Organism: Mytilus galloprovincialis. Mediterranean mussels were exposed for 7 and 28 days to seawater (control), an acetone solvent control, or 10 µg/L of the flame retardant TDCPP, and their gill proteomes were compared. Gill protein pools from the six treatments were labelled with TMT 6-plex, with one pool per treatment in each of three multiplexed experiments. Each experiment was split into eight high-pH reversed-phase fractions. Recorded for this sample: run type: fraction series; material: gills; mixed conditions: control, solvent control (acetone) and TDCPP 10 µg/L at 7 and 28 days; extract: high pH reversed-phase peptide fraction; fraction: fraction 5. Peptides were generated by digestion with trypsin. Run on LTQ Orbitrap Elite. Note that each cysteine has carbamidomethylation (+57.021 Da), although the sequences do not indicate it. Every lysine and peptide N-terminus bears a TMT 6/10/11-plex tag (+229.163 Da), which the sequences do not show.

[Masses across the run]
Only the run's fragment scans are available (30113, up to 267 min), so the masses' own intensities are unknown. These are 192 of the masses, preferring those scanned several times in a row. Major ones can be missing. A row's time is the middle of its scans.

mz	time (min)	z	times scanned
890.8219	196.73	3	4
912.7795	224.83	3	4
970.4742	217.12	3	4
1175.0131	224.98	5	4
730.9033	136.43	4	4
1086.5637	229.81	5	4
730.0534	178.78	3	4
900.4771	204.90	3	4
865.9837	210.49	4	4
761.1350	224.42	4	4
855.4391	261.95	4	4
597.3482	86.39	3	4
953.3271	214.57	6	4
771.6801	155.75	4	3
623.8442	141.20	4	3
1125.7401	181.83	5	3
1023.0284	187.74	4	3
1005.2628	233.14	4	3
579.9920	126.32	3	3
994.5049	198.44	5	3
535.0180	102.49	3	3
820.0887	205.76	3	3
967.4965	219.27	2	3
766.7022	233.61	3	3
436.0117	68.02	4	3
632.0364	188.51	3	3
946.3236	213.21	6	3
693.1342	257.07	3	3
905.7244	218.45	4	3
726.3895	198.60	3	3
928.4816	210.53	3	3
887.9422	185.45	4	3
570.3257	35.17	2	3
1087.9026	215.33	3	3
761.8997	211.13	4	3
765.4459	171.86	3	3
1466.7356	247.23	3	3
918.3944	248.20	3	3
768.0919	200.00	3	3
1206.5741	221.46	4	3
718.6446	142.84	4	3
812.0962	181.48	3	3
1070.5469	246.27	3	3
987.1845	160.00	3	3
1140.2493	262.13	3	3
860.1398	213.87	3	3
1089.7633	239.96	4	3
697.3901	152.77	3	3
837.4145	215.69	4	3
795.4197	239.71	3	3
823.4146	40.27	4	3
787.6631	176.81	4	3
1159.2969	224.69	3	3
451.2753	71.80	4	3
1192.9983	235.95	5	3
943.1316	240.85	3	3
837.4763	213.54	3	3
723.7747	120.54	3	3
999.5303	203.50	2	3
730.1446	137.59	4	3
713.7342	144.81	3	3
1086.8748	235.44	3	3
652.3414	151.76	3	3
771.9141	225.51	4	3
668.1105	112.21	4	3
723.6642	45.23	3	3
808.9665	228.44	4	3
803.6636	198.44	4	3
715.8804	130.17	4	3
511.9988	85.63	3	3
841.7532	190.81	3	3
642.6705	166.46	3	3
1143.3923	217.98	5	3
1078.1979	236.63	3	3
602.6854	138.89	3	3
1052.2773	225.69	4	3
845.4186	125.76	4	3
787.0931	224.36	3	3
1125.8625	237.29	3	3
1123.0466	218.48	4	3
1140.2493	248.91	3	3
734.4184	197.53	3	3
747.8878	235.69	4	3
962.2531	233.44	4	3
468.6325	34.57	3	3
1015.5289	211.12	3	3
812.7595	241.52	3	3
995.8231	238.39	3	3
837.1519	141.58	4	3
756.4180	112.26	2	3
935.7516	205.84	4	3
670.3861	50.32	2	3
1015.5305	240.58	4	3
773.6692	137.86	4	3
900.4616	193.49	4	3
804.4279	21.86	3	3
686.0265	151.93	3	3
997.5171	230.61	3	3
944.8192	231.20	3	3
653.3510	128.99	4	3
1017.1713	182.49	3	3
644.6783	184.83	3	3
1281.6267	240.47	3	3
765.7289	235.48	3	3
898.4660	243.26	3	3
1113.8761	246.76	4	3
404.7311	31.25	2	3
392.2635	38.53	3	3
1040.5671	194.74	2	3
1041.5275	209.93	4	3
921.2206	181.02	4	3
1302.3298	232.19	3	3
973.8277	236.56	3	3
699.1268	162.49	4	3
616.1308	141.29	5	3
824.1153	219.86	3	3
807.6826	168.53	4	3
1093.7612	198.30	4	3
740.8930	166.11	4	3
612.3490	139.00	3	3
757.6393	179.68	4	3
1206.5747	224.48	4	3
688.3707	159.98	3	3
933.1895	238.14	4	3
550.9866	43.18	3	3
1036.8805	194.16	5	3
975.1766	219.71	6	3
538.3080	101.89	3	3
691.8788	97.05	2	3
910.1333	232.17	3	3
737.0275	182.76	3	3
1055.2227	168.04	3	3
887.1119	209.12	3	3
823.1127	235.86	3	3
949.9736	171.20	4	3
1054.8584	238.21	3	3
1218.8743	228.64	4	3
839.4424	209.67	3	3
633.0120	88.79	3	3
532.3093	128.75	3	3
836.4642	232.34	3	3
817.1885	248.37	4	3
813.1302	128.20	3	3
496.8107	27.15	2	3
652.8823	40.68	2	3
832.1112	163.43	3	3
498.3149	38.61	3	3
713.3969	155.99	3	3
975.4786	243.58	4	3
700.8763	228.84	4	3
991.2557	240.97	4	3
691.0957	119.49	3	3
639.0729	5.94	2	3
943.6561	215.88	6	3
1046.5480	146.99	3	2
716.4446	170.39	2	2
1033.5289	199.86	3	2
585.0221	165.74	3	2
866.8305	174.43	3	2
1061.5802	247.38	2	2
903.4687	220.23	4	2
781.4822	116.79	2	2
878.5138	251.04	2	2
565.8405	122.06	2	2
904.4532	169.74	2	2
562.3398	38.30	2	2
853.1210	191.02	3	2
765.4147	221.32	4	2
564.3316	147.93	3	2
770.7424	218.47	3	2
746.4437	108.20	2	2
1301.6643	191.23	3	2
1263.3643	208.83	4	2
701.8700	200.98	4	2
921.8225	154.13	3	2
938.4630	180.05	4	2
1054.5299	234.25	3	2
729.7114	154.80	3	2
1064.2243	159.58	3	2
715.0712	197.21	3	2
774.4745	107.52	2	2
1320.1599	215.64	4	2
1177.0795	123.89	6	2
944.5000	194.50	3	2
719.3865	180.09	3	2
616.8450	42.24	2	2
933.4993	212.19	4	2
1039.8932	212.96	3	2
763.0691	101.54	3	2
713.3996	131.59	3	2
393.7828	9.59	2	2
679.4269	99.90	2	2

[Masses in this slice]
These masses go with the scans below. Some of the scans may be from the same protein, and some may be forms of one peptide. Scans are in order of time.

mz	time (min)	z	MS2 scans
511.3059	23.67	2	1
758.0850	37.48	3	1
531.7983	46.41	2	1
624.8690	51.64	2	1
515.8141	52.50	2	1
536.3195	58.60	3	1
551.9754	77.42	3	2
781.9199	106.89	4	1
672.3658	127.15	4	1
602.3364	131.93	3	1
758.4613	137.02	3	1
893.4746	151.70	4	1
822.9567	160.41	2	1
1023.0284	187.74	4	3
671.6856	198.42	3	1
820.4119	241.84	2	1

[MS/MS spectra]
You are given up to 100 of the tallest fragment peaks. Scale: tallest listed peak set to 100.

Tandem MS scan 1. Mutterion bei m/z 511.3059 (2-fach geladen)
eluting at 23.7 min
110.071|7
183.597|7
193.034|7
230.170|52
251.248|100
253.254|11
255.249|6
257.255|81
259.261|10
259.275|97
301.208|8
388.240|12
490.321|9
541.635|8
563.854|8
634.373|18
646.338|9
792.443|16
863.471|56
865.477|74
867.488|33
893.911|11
Putative peptide: ASSGGGK (prob. 90%)
Protein: Uncharacterized protein (MGAL_10B081893, A0A8B6C383)
Peak identities:
  230.170 whole tag
  301.208 b1
  388.240 b2
  490.321 y3
  634.373 y5
  646.338 b6

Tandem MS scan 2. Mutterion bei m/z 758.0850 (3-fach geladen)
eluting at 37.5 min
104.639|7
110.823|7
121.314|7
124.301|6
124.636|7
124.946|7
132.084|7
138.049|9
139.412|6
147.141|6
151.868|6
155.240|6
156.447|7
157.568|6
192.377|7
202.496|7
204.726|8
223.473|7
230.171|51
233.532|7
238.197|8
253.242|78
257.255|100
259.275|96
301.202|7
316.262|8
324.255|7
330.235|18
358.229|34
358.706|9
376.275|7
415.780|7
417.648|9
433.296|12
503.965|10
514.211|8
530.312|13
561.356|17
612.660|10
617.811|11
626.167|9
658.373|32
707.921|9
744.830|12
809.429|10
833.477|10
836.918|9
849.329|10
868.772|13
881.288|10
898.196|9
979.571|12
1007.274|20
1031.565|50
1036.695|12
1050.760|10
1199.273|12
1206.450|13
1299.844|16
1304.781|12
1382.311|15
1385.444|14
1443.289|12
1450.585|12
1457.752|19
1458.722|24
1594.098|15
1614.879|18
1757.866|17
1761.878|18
Putative peptide: QATQPTQTRPTNSAQGK (prob. 99%)
Protein: Protein TFG (MGAL_10B091861, A0A8B6E2S6)
Peak identities:
  230.171 whole tag
  330.235 a1
  358.229 b1
  376.275 y1
  433.296 y2
  530.312 b3
  561.356 y3
  658.373 b4
  833.477 y6
  1031.565 y8
  1614.879 y13

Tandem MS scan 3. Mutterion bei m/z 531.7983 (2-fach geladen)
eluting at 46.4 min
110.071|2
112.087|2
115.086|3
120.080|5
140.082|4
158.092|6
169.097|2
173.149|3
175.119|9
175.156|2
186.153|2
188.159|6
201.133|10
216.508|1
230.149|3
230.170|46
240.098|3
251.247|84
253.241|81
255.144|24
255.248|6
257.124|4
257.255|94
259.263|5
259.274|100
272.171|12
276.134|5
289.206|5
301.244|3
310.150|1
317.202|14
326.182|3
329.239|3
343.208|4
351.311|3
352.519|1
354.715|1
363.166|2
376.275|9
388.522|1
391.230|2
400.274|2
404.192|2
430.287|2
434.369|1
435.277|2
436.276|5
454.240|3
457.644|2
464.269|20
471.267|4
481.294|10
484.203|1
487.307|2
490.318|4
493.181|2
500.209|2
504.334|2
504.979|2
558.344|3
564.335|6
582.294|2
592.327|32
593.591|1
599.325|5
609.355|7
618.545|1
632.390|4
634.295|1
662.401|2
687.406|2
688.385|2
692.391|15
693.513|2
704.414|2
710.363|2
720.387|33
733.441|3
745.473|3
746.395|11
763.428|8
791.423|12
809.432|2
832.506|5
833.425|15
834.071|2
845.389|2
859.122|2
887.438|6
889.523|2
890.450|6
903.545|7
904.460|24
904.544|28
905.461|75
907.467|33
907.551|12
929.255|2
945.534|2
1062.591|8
Putative peptide: SFQQAPR (prob. 99%)
Protein: RNA-binding protein Musashi (MGAL_10B043474, A0A8B6D2S3)
Peak identities:
  112.087 imm. R-NH3
  120.080 imm. F
  158.092 y1-NH3
  175.119 y1
  230.170 whole tag
  255.144 y2-NH3
  272.171 y2
  289.206 a1
  317.202 b1
  326.182 y3-NH3
  343.208 y3
  404.192 internal-FQQ
  436.276 a2
  454.240 y4-NH3
  464.269 b2
  471.267 y4
  564.335 a3
  582.294 y5-NH3
  592.327 b3
  599.325 y5
  692.391 a4
  720.387 b4
  746.395 y6
  763.428 a5
  791.423 b5
  1062.591 prec

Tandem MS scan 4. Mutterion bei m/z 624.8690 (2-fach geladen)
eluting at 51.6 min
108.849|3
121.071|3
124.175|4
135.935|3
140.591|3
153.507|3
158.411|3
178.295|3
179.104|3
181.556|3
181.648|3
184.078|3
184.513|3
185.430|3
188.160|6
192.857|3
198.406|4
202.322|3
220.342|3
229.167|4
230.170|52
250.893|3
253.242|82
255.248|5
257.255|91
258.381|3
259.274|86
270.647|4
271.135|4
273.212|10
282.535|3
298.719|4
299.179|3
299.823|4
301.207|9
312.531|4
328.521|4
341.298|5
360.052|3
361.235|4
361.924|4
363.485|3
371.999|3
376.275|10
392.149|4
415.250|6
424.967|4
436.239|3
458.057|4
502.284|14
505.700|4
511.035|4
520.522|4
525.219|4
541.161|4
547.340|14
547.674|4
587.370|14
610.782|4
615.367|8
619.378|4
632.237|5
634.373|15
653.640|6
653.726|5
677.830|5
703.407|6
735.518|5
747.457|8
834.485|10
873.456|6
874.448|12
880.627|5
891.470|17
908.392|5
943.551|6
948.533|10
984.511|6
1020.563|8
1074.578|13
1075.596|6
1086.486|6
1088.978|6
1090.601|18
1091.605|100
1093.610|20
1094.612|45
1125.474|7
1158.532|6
Putative peptide: ANSISGNK (prob. 90%)
Protein: Coiled-coil domain-containing protein 25 (MGAL_10B067810, A0A8B6H8I6)
Peak identities:
  230.170 whole tag
  273.212 a1
  301.207 b1
  376.275 y1
  415.250 b2
  502.284 b3
  547.340 y3
  587.370 a4
  615.367 b4
  634.373 y4
  747.457 y5
  834.485 y6
  873.456 b7
  948.533 y7

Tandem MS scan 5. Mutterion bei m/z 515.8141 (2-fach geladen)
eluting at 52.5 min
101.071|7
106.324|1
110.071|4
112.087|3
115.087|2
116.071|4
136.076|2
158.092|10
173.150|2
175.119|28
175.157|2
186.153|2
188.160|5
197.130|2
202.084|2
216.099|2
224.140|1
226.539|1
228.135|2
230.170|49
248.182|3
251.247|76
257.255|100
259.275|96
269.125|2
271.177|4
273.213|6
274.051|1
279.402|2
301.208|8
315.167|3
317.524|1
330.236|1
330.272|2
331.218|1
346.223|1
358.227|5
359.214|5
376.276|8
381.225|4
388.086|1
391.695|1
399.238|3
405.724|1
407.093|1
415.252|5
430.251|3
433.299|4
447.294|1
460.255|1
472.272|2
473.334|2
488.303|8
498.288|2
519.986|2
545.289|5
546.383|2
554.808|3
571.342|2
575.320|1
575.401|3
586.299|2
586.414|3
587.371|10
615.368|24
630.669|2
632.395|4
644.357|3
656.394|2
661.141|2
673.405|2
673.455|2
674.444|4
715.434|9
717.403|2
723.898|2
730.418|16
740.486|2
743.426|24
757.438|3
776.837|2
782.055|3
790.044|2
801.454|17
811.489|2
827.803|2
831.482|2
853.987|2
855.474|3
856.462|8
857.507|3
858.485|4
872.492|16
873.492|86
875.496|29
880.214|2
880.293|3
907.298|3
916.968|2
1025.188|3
Putative peptide: AGGTVQLR (prob. 75%)
Protein: Heparan sulfate proteoglycan 2 (Perlecan) (MGAL_10B066868, A0A8B6E7A6), if the peptide is right
Peak identities:
  101.071 imm. Q
  112.087 imm. R-NH3
  158.092 y1-NH3
  175.119 y1
  230.170 whole tag
  271.177 y2-NH3
  273.213 a1
  301.208 b1
  330.236 a2
  358.227 b2
  399.238 y3-NH3
  415.252 b3
  498.288 b4-H2O
  587.371 a5
  615.368 b5
  673.405 y6
  715.434 a6
  730.418 y7
  743.426 b6

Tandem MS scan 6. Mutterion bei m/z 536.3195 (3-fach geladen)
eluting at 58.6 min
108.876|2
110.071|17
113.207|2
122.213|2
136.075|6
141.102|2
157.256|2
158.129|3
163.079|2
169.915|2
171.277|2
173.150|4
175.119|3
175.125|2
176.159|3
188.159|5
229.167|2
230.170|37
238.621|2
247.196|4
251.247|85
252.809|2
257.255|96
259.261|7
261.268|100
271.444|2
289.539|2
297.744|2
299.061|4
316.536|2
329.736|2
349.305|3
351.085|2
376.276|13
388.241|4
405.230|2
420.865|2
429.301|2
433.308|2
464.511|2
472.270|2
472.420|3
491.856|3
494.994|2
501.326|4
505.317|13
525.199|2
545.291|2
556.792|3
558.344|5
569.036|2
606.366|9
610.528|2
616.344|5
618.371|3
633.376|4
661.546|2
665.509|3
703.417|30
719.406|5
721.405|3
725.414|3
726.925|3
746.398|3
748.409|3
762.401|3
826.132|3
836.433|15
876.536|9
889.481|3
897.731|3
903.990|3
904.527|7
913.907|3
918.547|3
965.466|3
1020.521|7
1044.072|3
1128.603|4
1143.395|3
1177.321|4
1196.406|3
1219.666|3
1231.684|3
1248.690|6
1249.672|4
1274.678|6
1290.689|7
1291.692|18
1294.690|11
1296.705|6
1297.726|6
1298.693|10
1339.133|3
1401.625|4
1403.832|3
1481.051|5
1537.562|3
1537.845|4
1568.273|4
Putative peptide: KMGEPTEK (prob. 90%)
Protein: Dynein intermediate chain 2, axonemal (MGAL_10B003073, A0A8B6HJV7)
Peak identities:
  230.170 whole tag
  376.276 y1
  505.317 y2
  606.366 y3
  616.344 b7 2+
  703.417 y4
  876.536 a4
  889.481 y6
  904.527 b4
  1020.521 y7
  1231.684 b7

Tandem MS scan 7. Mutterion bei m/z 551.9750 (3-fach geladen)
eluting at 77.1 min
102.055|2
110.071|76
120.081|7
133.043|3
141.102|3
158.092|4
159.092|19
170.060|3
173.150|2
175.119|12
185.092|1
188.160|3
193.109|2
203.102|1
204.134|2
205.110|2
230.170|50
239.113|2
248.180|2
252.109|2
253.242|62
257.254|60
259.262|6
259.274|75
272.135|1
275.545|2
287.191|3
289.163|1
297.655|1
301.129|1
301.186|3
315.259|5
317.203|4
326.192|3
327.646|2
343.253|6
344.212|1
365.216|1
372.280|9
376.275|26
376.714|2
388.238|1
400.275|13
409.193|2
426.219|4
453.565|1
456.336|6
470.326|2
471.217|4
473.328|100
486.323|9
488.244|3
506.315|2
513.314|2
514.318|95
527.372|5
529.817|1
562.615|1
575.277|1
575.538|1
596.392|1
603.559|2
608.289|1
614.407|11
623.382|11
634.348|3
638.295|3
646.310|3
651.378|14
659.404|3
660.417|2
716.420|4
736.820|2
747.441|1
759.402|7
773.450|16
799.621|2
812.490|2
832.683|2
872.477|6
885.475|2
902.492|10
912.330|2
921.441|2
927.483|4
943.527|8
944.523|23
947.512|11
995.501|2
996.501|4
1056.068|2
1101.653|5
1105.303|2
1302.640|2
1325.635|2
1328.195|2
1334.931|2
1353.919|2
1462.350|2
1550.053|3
Putative peptide: GINHTEGGWPK (prob. 99%)
Protein: Dynein intermediate chain 2, axonemal (MGAL_10B003073, A0A8B6HJV7)
Peak identities:
  102.055 imm. E
  110.071 imm. H
  159.092 imm. W
  230.170 whole tag
  239.113 internal-HT
  252.109 internal-NH
  287.191 b1
  301.129 internal-GGW
  326.192 b4 2+
  372.280 a2
  376.275 y1
  376.714 b5 2+
  400.275 b2
  473.328 y2
  486.323 a3
  514.318 b3
  623.382 a4
  634.348 b4-NH3
  651.378 b4
  659.404 y3
  773.450 y5
  902.492 y6
  995.501 b8

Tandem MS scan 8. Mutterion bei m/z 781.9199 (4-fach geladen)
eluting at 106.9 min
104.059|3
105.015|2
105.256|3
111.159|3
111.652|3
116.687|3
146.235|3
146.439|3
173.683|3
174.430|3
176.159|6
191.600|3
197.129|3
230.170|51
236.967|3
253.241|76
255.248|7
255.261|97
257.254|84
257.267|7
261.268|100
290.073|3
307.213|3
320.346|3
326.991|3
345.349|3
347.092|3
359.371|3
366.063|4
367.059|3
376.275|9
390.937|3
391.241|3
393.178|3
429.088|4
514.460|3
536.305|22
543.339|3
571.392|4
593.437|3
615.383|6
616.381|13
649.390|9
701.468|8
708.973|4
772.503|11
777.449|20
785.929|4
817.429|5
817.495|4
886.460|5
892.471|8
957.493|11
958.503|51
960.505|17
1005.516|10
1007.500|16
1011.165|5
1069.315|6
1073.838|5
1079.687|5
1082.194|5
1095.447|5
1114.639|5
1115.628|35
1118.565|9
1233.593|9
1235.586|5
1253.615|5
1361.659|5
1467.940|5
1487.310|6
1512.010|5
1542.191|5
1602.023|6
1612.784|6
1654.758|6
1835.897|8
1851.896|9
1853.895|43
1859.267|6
Putative peptide: GGKAPMDPGSGEAFKDDQICK (prob. 90%)
Protein: DJ-1/PfpI domain-containing protein (MGAL_10B009790, A0A8B6DHR2)
Peak identities:
  230.170 whole tag
  376.275 y1
  536.305 y2
  649.390 y3
  701.468 b3
  772.503 b4
  777.449 y4
  892.471 y5
  1005.516 y14 2+
  1007.500 y6
  1115.628 b7

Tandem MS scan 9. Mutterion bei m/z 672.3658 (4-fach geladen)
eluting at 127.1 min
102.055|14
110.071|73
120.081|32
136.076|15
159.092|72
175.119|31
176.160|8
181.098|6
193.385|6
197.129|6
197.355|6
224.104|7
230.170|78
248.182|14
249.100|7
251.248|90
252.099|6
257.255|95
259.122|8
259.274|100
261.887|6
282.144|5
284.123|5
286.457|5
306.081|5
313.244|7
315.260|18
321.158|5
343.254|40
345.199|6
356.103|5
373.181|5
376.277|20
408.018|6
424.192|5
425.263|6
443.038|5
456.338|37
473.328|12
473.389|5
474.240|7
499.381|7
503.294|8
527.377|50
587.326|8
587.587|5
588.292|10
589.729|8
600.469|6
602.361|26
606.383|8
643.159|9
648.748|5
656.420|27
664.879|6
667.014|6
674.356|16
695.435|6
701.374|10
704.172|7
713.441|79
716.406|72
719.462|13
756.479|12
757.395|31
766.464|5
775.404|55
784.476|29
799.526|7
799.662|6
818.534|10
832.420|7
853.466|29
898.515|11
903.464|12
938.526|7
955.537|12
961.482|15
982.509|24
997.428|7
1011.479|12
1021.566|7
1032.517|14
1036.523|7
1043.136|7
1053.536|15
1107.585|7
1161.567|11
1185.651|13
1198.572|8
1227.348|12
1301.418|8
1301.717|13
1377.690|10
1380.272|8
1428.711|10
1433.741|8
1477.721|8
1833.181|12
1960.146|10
Putative peptide: IIAEGANGPTTMGADKIFHER (prob. 99%)
Protein: glutamate dehydrogenase [NAD(P)(+)] (MGAL_10B037537, A0A8B6DQP9)
Peak identities:
  102.055 imm. E
  110.071 imm. H
  120.081 imm. F
  175.119 y1
  230.170 whole tag
  315.260 a1
  343.254 b1
  424.192 y3-NH3
  456.338 b2
  499.381 a3
  527.377 b3
  587.326 y7 2+
  588.292 y4
  656.420 b4
  695.435 b5-H2O
  701.374 y5
  713.441 b5
  756.479 a6
  766.464 b6-H2O
  784.476 b6
  898.515 b7
  955.537 b8
  1301.717 y9

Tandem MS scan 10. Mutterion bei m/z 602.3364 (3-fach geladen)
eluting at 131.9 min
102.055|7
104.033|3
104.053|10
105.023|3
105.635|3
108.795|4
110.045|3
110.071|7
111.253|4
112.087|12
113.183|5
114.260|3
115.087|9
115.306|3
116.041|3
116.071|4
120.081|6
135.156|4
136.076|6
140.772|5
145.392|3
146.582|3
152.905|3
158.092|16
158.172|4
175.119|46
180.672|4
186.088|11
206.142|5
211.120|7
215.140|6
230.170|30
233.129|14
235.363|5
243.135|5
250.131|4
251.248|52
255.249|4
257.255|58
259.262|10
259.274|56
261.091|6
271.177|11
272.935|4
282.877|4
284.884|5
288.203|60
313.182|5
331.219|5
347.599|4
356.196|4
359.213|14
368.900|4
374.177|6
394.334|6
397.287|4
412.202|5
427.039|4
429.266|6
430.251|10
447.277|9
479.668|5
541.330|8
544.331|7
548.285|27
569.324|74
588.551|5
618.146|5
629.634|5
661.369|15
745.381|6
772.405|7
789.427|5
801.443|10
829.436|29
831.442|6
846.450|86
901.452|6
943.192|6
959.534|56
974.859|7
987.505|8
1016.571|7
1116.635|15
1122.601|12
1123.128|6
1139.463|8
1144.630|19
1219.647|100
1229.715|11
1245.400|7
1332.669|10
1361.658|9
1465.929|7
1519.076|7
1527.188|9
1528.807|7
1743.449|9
Putative peptide: EARPYLGQLMELR (prob. 99%)
Protein: Heparan sulfate proteoglycan 2 (Perlecan) (MGAL_10B066868, A0A8B6E7A6)
Peak identities:
  102.055 imm. E
  104.053 imm. M
  112.087 imm. R-NH3
  136.076 imm. Y
  158.092 y1-NH3
  175.119 y1
  186.088 internal-GQ
  215.140 internal-EL-CO
  230.170 whole tag
  243.135 internal-EL
  261.091 internal-ME
  271.177 y2-NH3
  288.203 y2
  331.219 a1
  359.213 b1
  430.251 b2
  548.285 y4
  569.324 b3-NH3
  661.369 y5
  772.405 y6-NH3
  789.427 y6
  829.436 b5-NH3
  1016.571 b7
  1116.635 a8
  1122.601 y9
  1144.630 b8
  1219.647 y10

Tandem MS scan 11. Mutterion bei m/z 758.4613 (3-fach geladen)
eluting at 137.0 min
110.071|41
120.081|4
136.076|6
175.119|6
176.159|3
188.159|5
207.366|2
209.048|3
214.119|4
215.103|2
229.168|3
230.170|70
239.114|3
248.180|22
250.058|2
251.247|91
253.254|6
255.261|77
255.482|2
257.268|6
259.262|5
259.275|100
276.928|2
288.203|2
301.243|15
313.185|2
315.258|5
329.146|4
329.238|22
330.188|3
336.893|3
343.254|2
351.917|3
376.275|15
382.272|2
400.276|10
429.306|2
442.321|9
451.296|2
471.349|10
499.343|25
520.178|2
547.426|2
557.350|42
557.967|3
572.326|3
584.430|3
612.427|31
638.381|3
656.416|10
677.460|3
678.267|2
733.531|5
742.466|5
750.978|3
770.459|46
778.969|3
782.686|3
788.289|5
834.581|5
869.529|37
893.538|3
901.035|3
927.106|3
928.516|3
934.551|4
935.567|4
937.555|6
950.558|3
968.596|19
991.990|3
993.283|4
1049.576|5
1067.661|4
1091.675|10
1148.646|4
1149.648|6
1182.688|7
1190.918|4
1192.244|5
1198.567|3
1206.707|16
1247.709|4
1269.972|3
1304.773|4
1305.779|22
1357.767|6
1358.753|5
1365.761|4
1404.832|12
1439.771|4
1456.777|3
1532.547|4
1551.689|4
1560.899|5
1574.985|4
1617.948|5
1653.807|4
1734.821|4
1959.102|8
Putative peptide: VLDVNVVVDQETKK (prob. 99%)
Protein: RNA-binding protein Musashi (MGAL_10B043474, A0A8B6D2S3)
Peak identities:
  230.170 whole tag
  301.243 a1
  313.185 internal-VNV
  329.146 internal-DVN
  329.238 b1
  376.275 y1
  442.321 b2
  557.350 b3
  656.416 b4
  733.531 y2
  742.466 a5
  770.459 b5
  834.581 y3
  869.529 b6
  968.596 b7
  1067.661 b8
  1091.675 y5
  1182.688 b9
  1206.707 y6
  1305.779 y7
  1404.832 y8
  1617.948 y10

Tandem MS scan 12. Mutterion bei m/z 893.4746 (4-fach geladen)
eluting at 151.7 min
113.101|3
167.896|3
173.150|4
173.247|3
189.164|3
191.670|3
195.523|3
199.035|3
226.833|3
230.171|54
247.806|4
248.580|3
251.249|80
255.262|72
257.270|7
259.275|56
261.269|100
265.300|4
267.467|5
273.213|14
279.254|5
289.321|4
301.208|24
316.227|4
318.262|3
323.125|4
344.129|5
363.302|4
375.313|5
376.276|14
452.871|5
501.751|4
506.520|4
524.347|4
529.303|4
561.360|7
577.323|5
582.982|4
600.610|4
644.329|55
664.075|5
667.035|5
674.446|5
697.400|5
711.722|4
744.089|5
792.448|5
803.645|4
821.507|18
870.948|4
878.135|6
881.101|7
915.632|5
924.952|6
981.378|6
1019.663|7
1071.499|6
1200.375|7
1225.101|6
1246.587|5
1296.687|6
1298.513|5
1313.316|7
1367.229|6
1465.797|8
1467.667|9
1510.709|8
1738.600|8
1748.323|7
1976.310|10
Putative peptide: APMDPGSGEAFKDDQICKN[Deamidated]FLANK (prob. 80%); or APMDPGSGEAFKDDQ[Deamidated]ICKNFLANK (prob. 10%)
Protein: DJ-1/PfpI domain-containing protein (MGAL_10B009790, A0A8B6DHR2)
Peak identities (first sequence):
  230.171 whole tag
  273.213 a1
  301.208 b1
  376.276 y1
  529.303 b3
  561.360 y3
  644.329 b4
  674.446 y4
  821.507 y5
  1071.499 b9

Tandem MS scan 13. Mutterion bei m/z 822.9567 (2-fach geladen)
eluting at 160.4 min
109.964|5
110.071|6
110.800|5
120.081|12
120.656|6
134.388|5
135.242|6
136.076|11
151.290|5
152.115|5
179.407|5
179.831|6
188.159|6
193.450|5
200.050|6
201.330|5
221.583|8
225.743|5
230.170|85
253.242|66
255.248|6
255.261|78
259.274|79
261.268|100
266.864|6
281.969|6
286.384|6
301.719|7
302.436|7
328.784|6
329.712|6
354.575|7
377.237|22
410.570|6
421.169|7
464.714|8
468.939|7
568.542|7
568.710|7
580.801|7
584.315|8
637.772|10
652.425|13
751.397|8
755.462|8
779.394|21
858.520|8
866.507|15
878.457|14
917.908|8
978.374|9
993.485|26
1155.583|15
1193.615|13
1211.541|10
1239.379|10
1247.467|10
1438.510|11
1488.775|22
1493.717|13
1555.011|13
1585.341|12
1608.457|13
Putative peptide: FICEVDKIY (prob. 95%)
Protein: C-type lectin domain-containing protein (MGAL_10B040715, A0A8B6CUX6)
Peak identities:
  120.081 imm. F
  136.076 imm. Y
  230.170 whole tag
  377.237 b1
  652.425 y3
  751.397 a4
  779.394 b4
  866.507 y5
  878.457 b5
  993.485 b6
  1155.583 y7

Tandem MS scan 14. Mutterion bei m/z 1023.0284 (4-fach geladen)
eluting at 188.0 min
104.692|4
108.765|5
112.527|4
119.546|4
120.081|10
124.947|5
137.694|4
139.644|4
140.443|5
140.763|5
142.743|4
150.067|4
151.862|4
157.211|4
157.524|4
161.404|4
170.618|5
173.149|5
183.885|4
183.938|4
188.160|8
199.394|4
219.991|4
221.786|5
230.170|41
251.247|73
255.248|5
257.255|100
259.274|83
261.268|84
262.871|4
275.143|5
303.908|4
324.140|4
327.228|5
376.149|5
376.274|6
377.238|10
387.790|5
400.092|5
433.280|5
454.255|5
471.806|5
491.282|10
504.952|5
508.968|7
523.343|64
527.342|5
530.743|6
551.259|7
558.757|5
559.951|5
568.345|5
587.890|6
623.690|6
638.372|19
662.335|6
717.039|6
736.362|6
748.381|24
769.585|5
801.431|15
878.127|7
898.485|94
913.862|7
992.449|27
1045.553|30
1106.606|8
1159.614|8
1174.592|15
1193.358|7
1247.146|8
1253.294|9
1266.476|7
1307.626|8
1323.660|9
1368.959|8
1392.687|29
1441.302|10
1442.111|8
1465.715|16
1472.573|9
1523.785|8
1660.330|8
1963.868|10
Putative peptide: FNAADEDKDGALNEKEYVAFEFPYDFK (prob. 90%)
Protein: Reticulocalbin-3 (MGAL_10B027368, A0A8B6F3J1)
Peak identities:
  120.081 imm. F
  230.170 whole tag
  376.149 internal-PYD
  376.274 y1
  377.238 b1
  491.282 b2
  523.343 y2
  638.372 y3
  748.381 b5
  801.431 y4
  898.485 y5
  992.449 b7
  1045.553 y6
  1174.592 y7

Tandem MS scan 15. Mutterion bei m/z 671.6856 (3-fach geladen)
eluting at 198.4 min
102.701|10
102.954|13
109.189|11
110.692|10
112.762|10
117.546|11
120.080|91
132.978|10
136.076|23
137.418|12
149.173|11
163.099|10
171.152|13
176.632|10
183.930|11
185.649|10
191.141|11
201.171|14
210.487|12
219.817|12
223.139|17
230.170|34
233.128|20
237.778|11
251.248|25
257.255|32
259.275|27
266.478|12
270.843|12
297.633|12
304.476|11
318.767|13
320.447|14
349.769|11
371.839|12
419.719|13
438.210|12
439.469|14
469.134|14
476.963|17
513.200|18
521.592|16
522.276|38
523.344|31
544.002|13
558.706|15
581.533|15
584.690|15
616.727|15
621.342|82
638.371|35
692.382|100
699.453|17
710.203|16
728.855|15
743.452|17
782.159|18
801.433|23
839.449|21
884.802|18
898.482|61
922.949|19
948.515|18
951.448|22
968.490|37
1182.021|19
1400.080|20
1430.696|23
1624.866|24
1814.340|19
Compared with scan 14, this peptide measures about 2076.05 Da lighter. The peaks in common include scan 14's y2, y3, y4 and y5.
Putative peptide: EYVAFEFPYDFK (prob. 99%)
Protein: Reticulocalbin-3 (MGAL_10B027368, A0A8B6F3J1)
Peak identities:
  120.080 imm. F
  136.076 imm. Y
  230.170 whole tag
  522.276 b2
  523.344 y2
  621.342 b3
  638.371 y3
  692.382 b4
  801.433 y4
  839.449 b5
  898.482 y5
  968.490 b6

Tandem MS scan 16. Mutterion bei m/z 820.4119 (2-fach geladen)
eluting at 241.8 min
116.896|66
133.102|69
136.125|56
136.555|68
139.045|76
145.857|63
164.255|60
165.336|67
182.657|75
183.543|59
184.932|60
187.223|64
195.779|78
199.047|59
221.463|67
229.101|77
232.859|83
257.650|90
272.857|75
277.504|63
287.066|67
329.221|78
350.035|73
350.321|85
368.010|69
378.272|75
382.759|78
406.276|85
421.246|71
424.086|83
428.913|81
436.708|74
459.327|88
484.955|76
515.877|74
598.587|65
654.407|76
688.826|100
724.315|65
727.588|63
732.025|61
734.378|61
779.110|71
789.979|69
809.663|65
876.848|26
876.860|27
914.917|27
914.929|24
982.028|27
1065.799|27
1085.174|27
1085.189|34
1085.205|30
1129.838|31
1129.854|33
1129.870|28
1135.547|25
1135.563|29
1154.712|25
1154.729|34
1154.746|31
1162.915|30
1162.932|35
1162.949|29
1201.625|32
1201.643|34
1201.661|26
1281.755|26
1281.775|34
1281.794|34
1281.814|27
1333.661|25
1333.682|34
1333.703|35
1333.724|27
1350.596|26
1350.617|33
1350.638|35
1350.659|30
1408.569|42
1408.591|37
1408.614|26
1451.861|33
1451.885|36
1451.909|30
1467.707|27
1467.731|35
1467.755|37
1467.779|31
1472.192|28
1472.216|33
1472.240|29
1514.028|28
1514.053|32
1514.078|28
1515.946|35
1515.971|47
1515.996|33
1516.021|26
Putative peptide: no reliable match

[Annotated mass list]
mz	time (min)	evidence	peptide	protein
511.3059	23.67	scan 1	ASSGGGK	Uncharacterized protein (A0A8B6C383)
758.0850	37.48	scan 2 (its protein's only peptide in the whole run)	QATQPTQTRPTNSAQGK	Protein TFG (A0A8B6E2S6) (rests on one peptide)
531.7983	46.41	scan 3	SFQQAPR	RNA-binding protein Musashi (A0A8B6D2S3)
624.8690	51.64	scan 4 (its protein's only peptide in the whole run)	ANSISGNK	Coiled-coil domain-containing protein 25 (A0A8B6H8I6) (rests on one peptide)
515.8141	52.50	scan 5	AGGTVQLR (uncertain)	Heparan sulfate proteoglycan 2 (Perlecan) (A0A8B6E7A6), if the peptide is right
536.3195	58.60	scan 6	KMGEPTEK	Dynein intermediate chain 2, axonemal (A0A8B6HJV7)
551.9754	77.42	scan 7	GINHTEGGWPK	Dynein intermediate chain 2, axonemal (A0A8B6HJV7)
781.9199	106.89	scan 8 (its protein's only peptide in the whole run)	GGKAPMDPGSGEAFKDDQICK	DJ-1/PfpI domain-containing protein (A0A8B6DHR2) (rests on one peptide)
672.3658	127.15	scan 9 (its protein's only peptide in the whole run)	IIAEGANGPTTMGADKIFHER	glutamate dehydrogenase [NAD(P)(+)] (A0A8B6DQP9) (rests on one peptide)
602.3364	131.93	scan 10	EARPYLGQLMELR	Heparan sulfate proteoglycan 2 (Perlecan) (A0A8B6E7A6)
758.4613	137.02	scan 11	VLDVNVVVDQETKK	RNA-binding protein Musashi (A0A8B6D2S3)
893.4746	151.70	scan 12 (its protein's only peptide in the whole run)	APMDPGSGEAFKDDQICKN[Deamidated]FLANK (uncertain)	DJ-1/PfpI domain-containing protein (A0A8B6DHR2) (rests on one peptide)
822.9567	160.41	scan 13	FICEVDKIY	C-type lectin domain-containing protein (A0A8B6CUX6)
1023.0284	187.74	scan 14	FNAADEDKDGALNEKEYVAFEFPYDFK	Reticulocalbin-3 (A0A8B6F3J1)
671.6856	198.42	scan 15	EYVAFEFPYDFK	Reticulocalbin-3 (A0A8B6F3J1)
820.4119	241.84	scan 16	unknown	-

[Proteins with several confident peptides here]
- Scans 3 and 11: 2 peptides of RNA-binding protein Musashi (MGAL_10B043474, A0A8B6D2S3). These scans cover residues 100-106 and 140-153 of its 538 residues.
- Scans 6 and 7: 2 peptides of Dynein intermediate chain 2, axonemal (MGAL_10B003073, A0A8B6HJV7). These scans cover residues 73-83 and 295-302 of its 614 residues.
- Scans 8 and 12: 2 peptides of DJ-1/PfpI domain-containing protein (MGAL_10B009790, A0A8B6DHR2). These scans cover residues 68-94 of its 244 residues.
- Scans 14 and 15: 2 peptides of Reticulocalbin-3 (MGAL_10B027368, A0A8B6F3J1). These scans cover residues 171-197 of its 319 residues.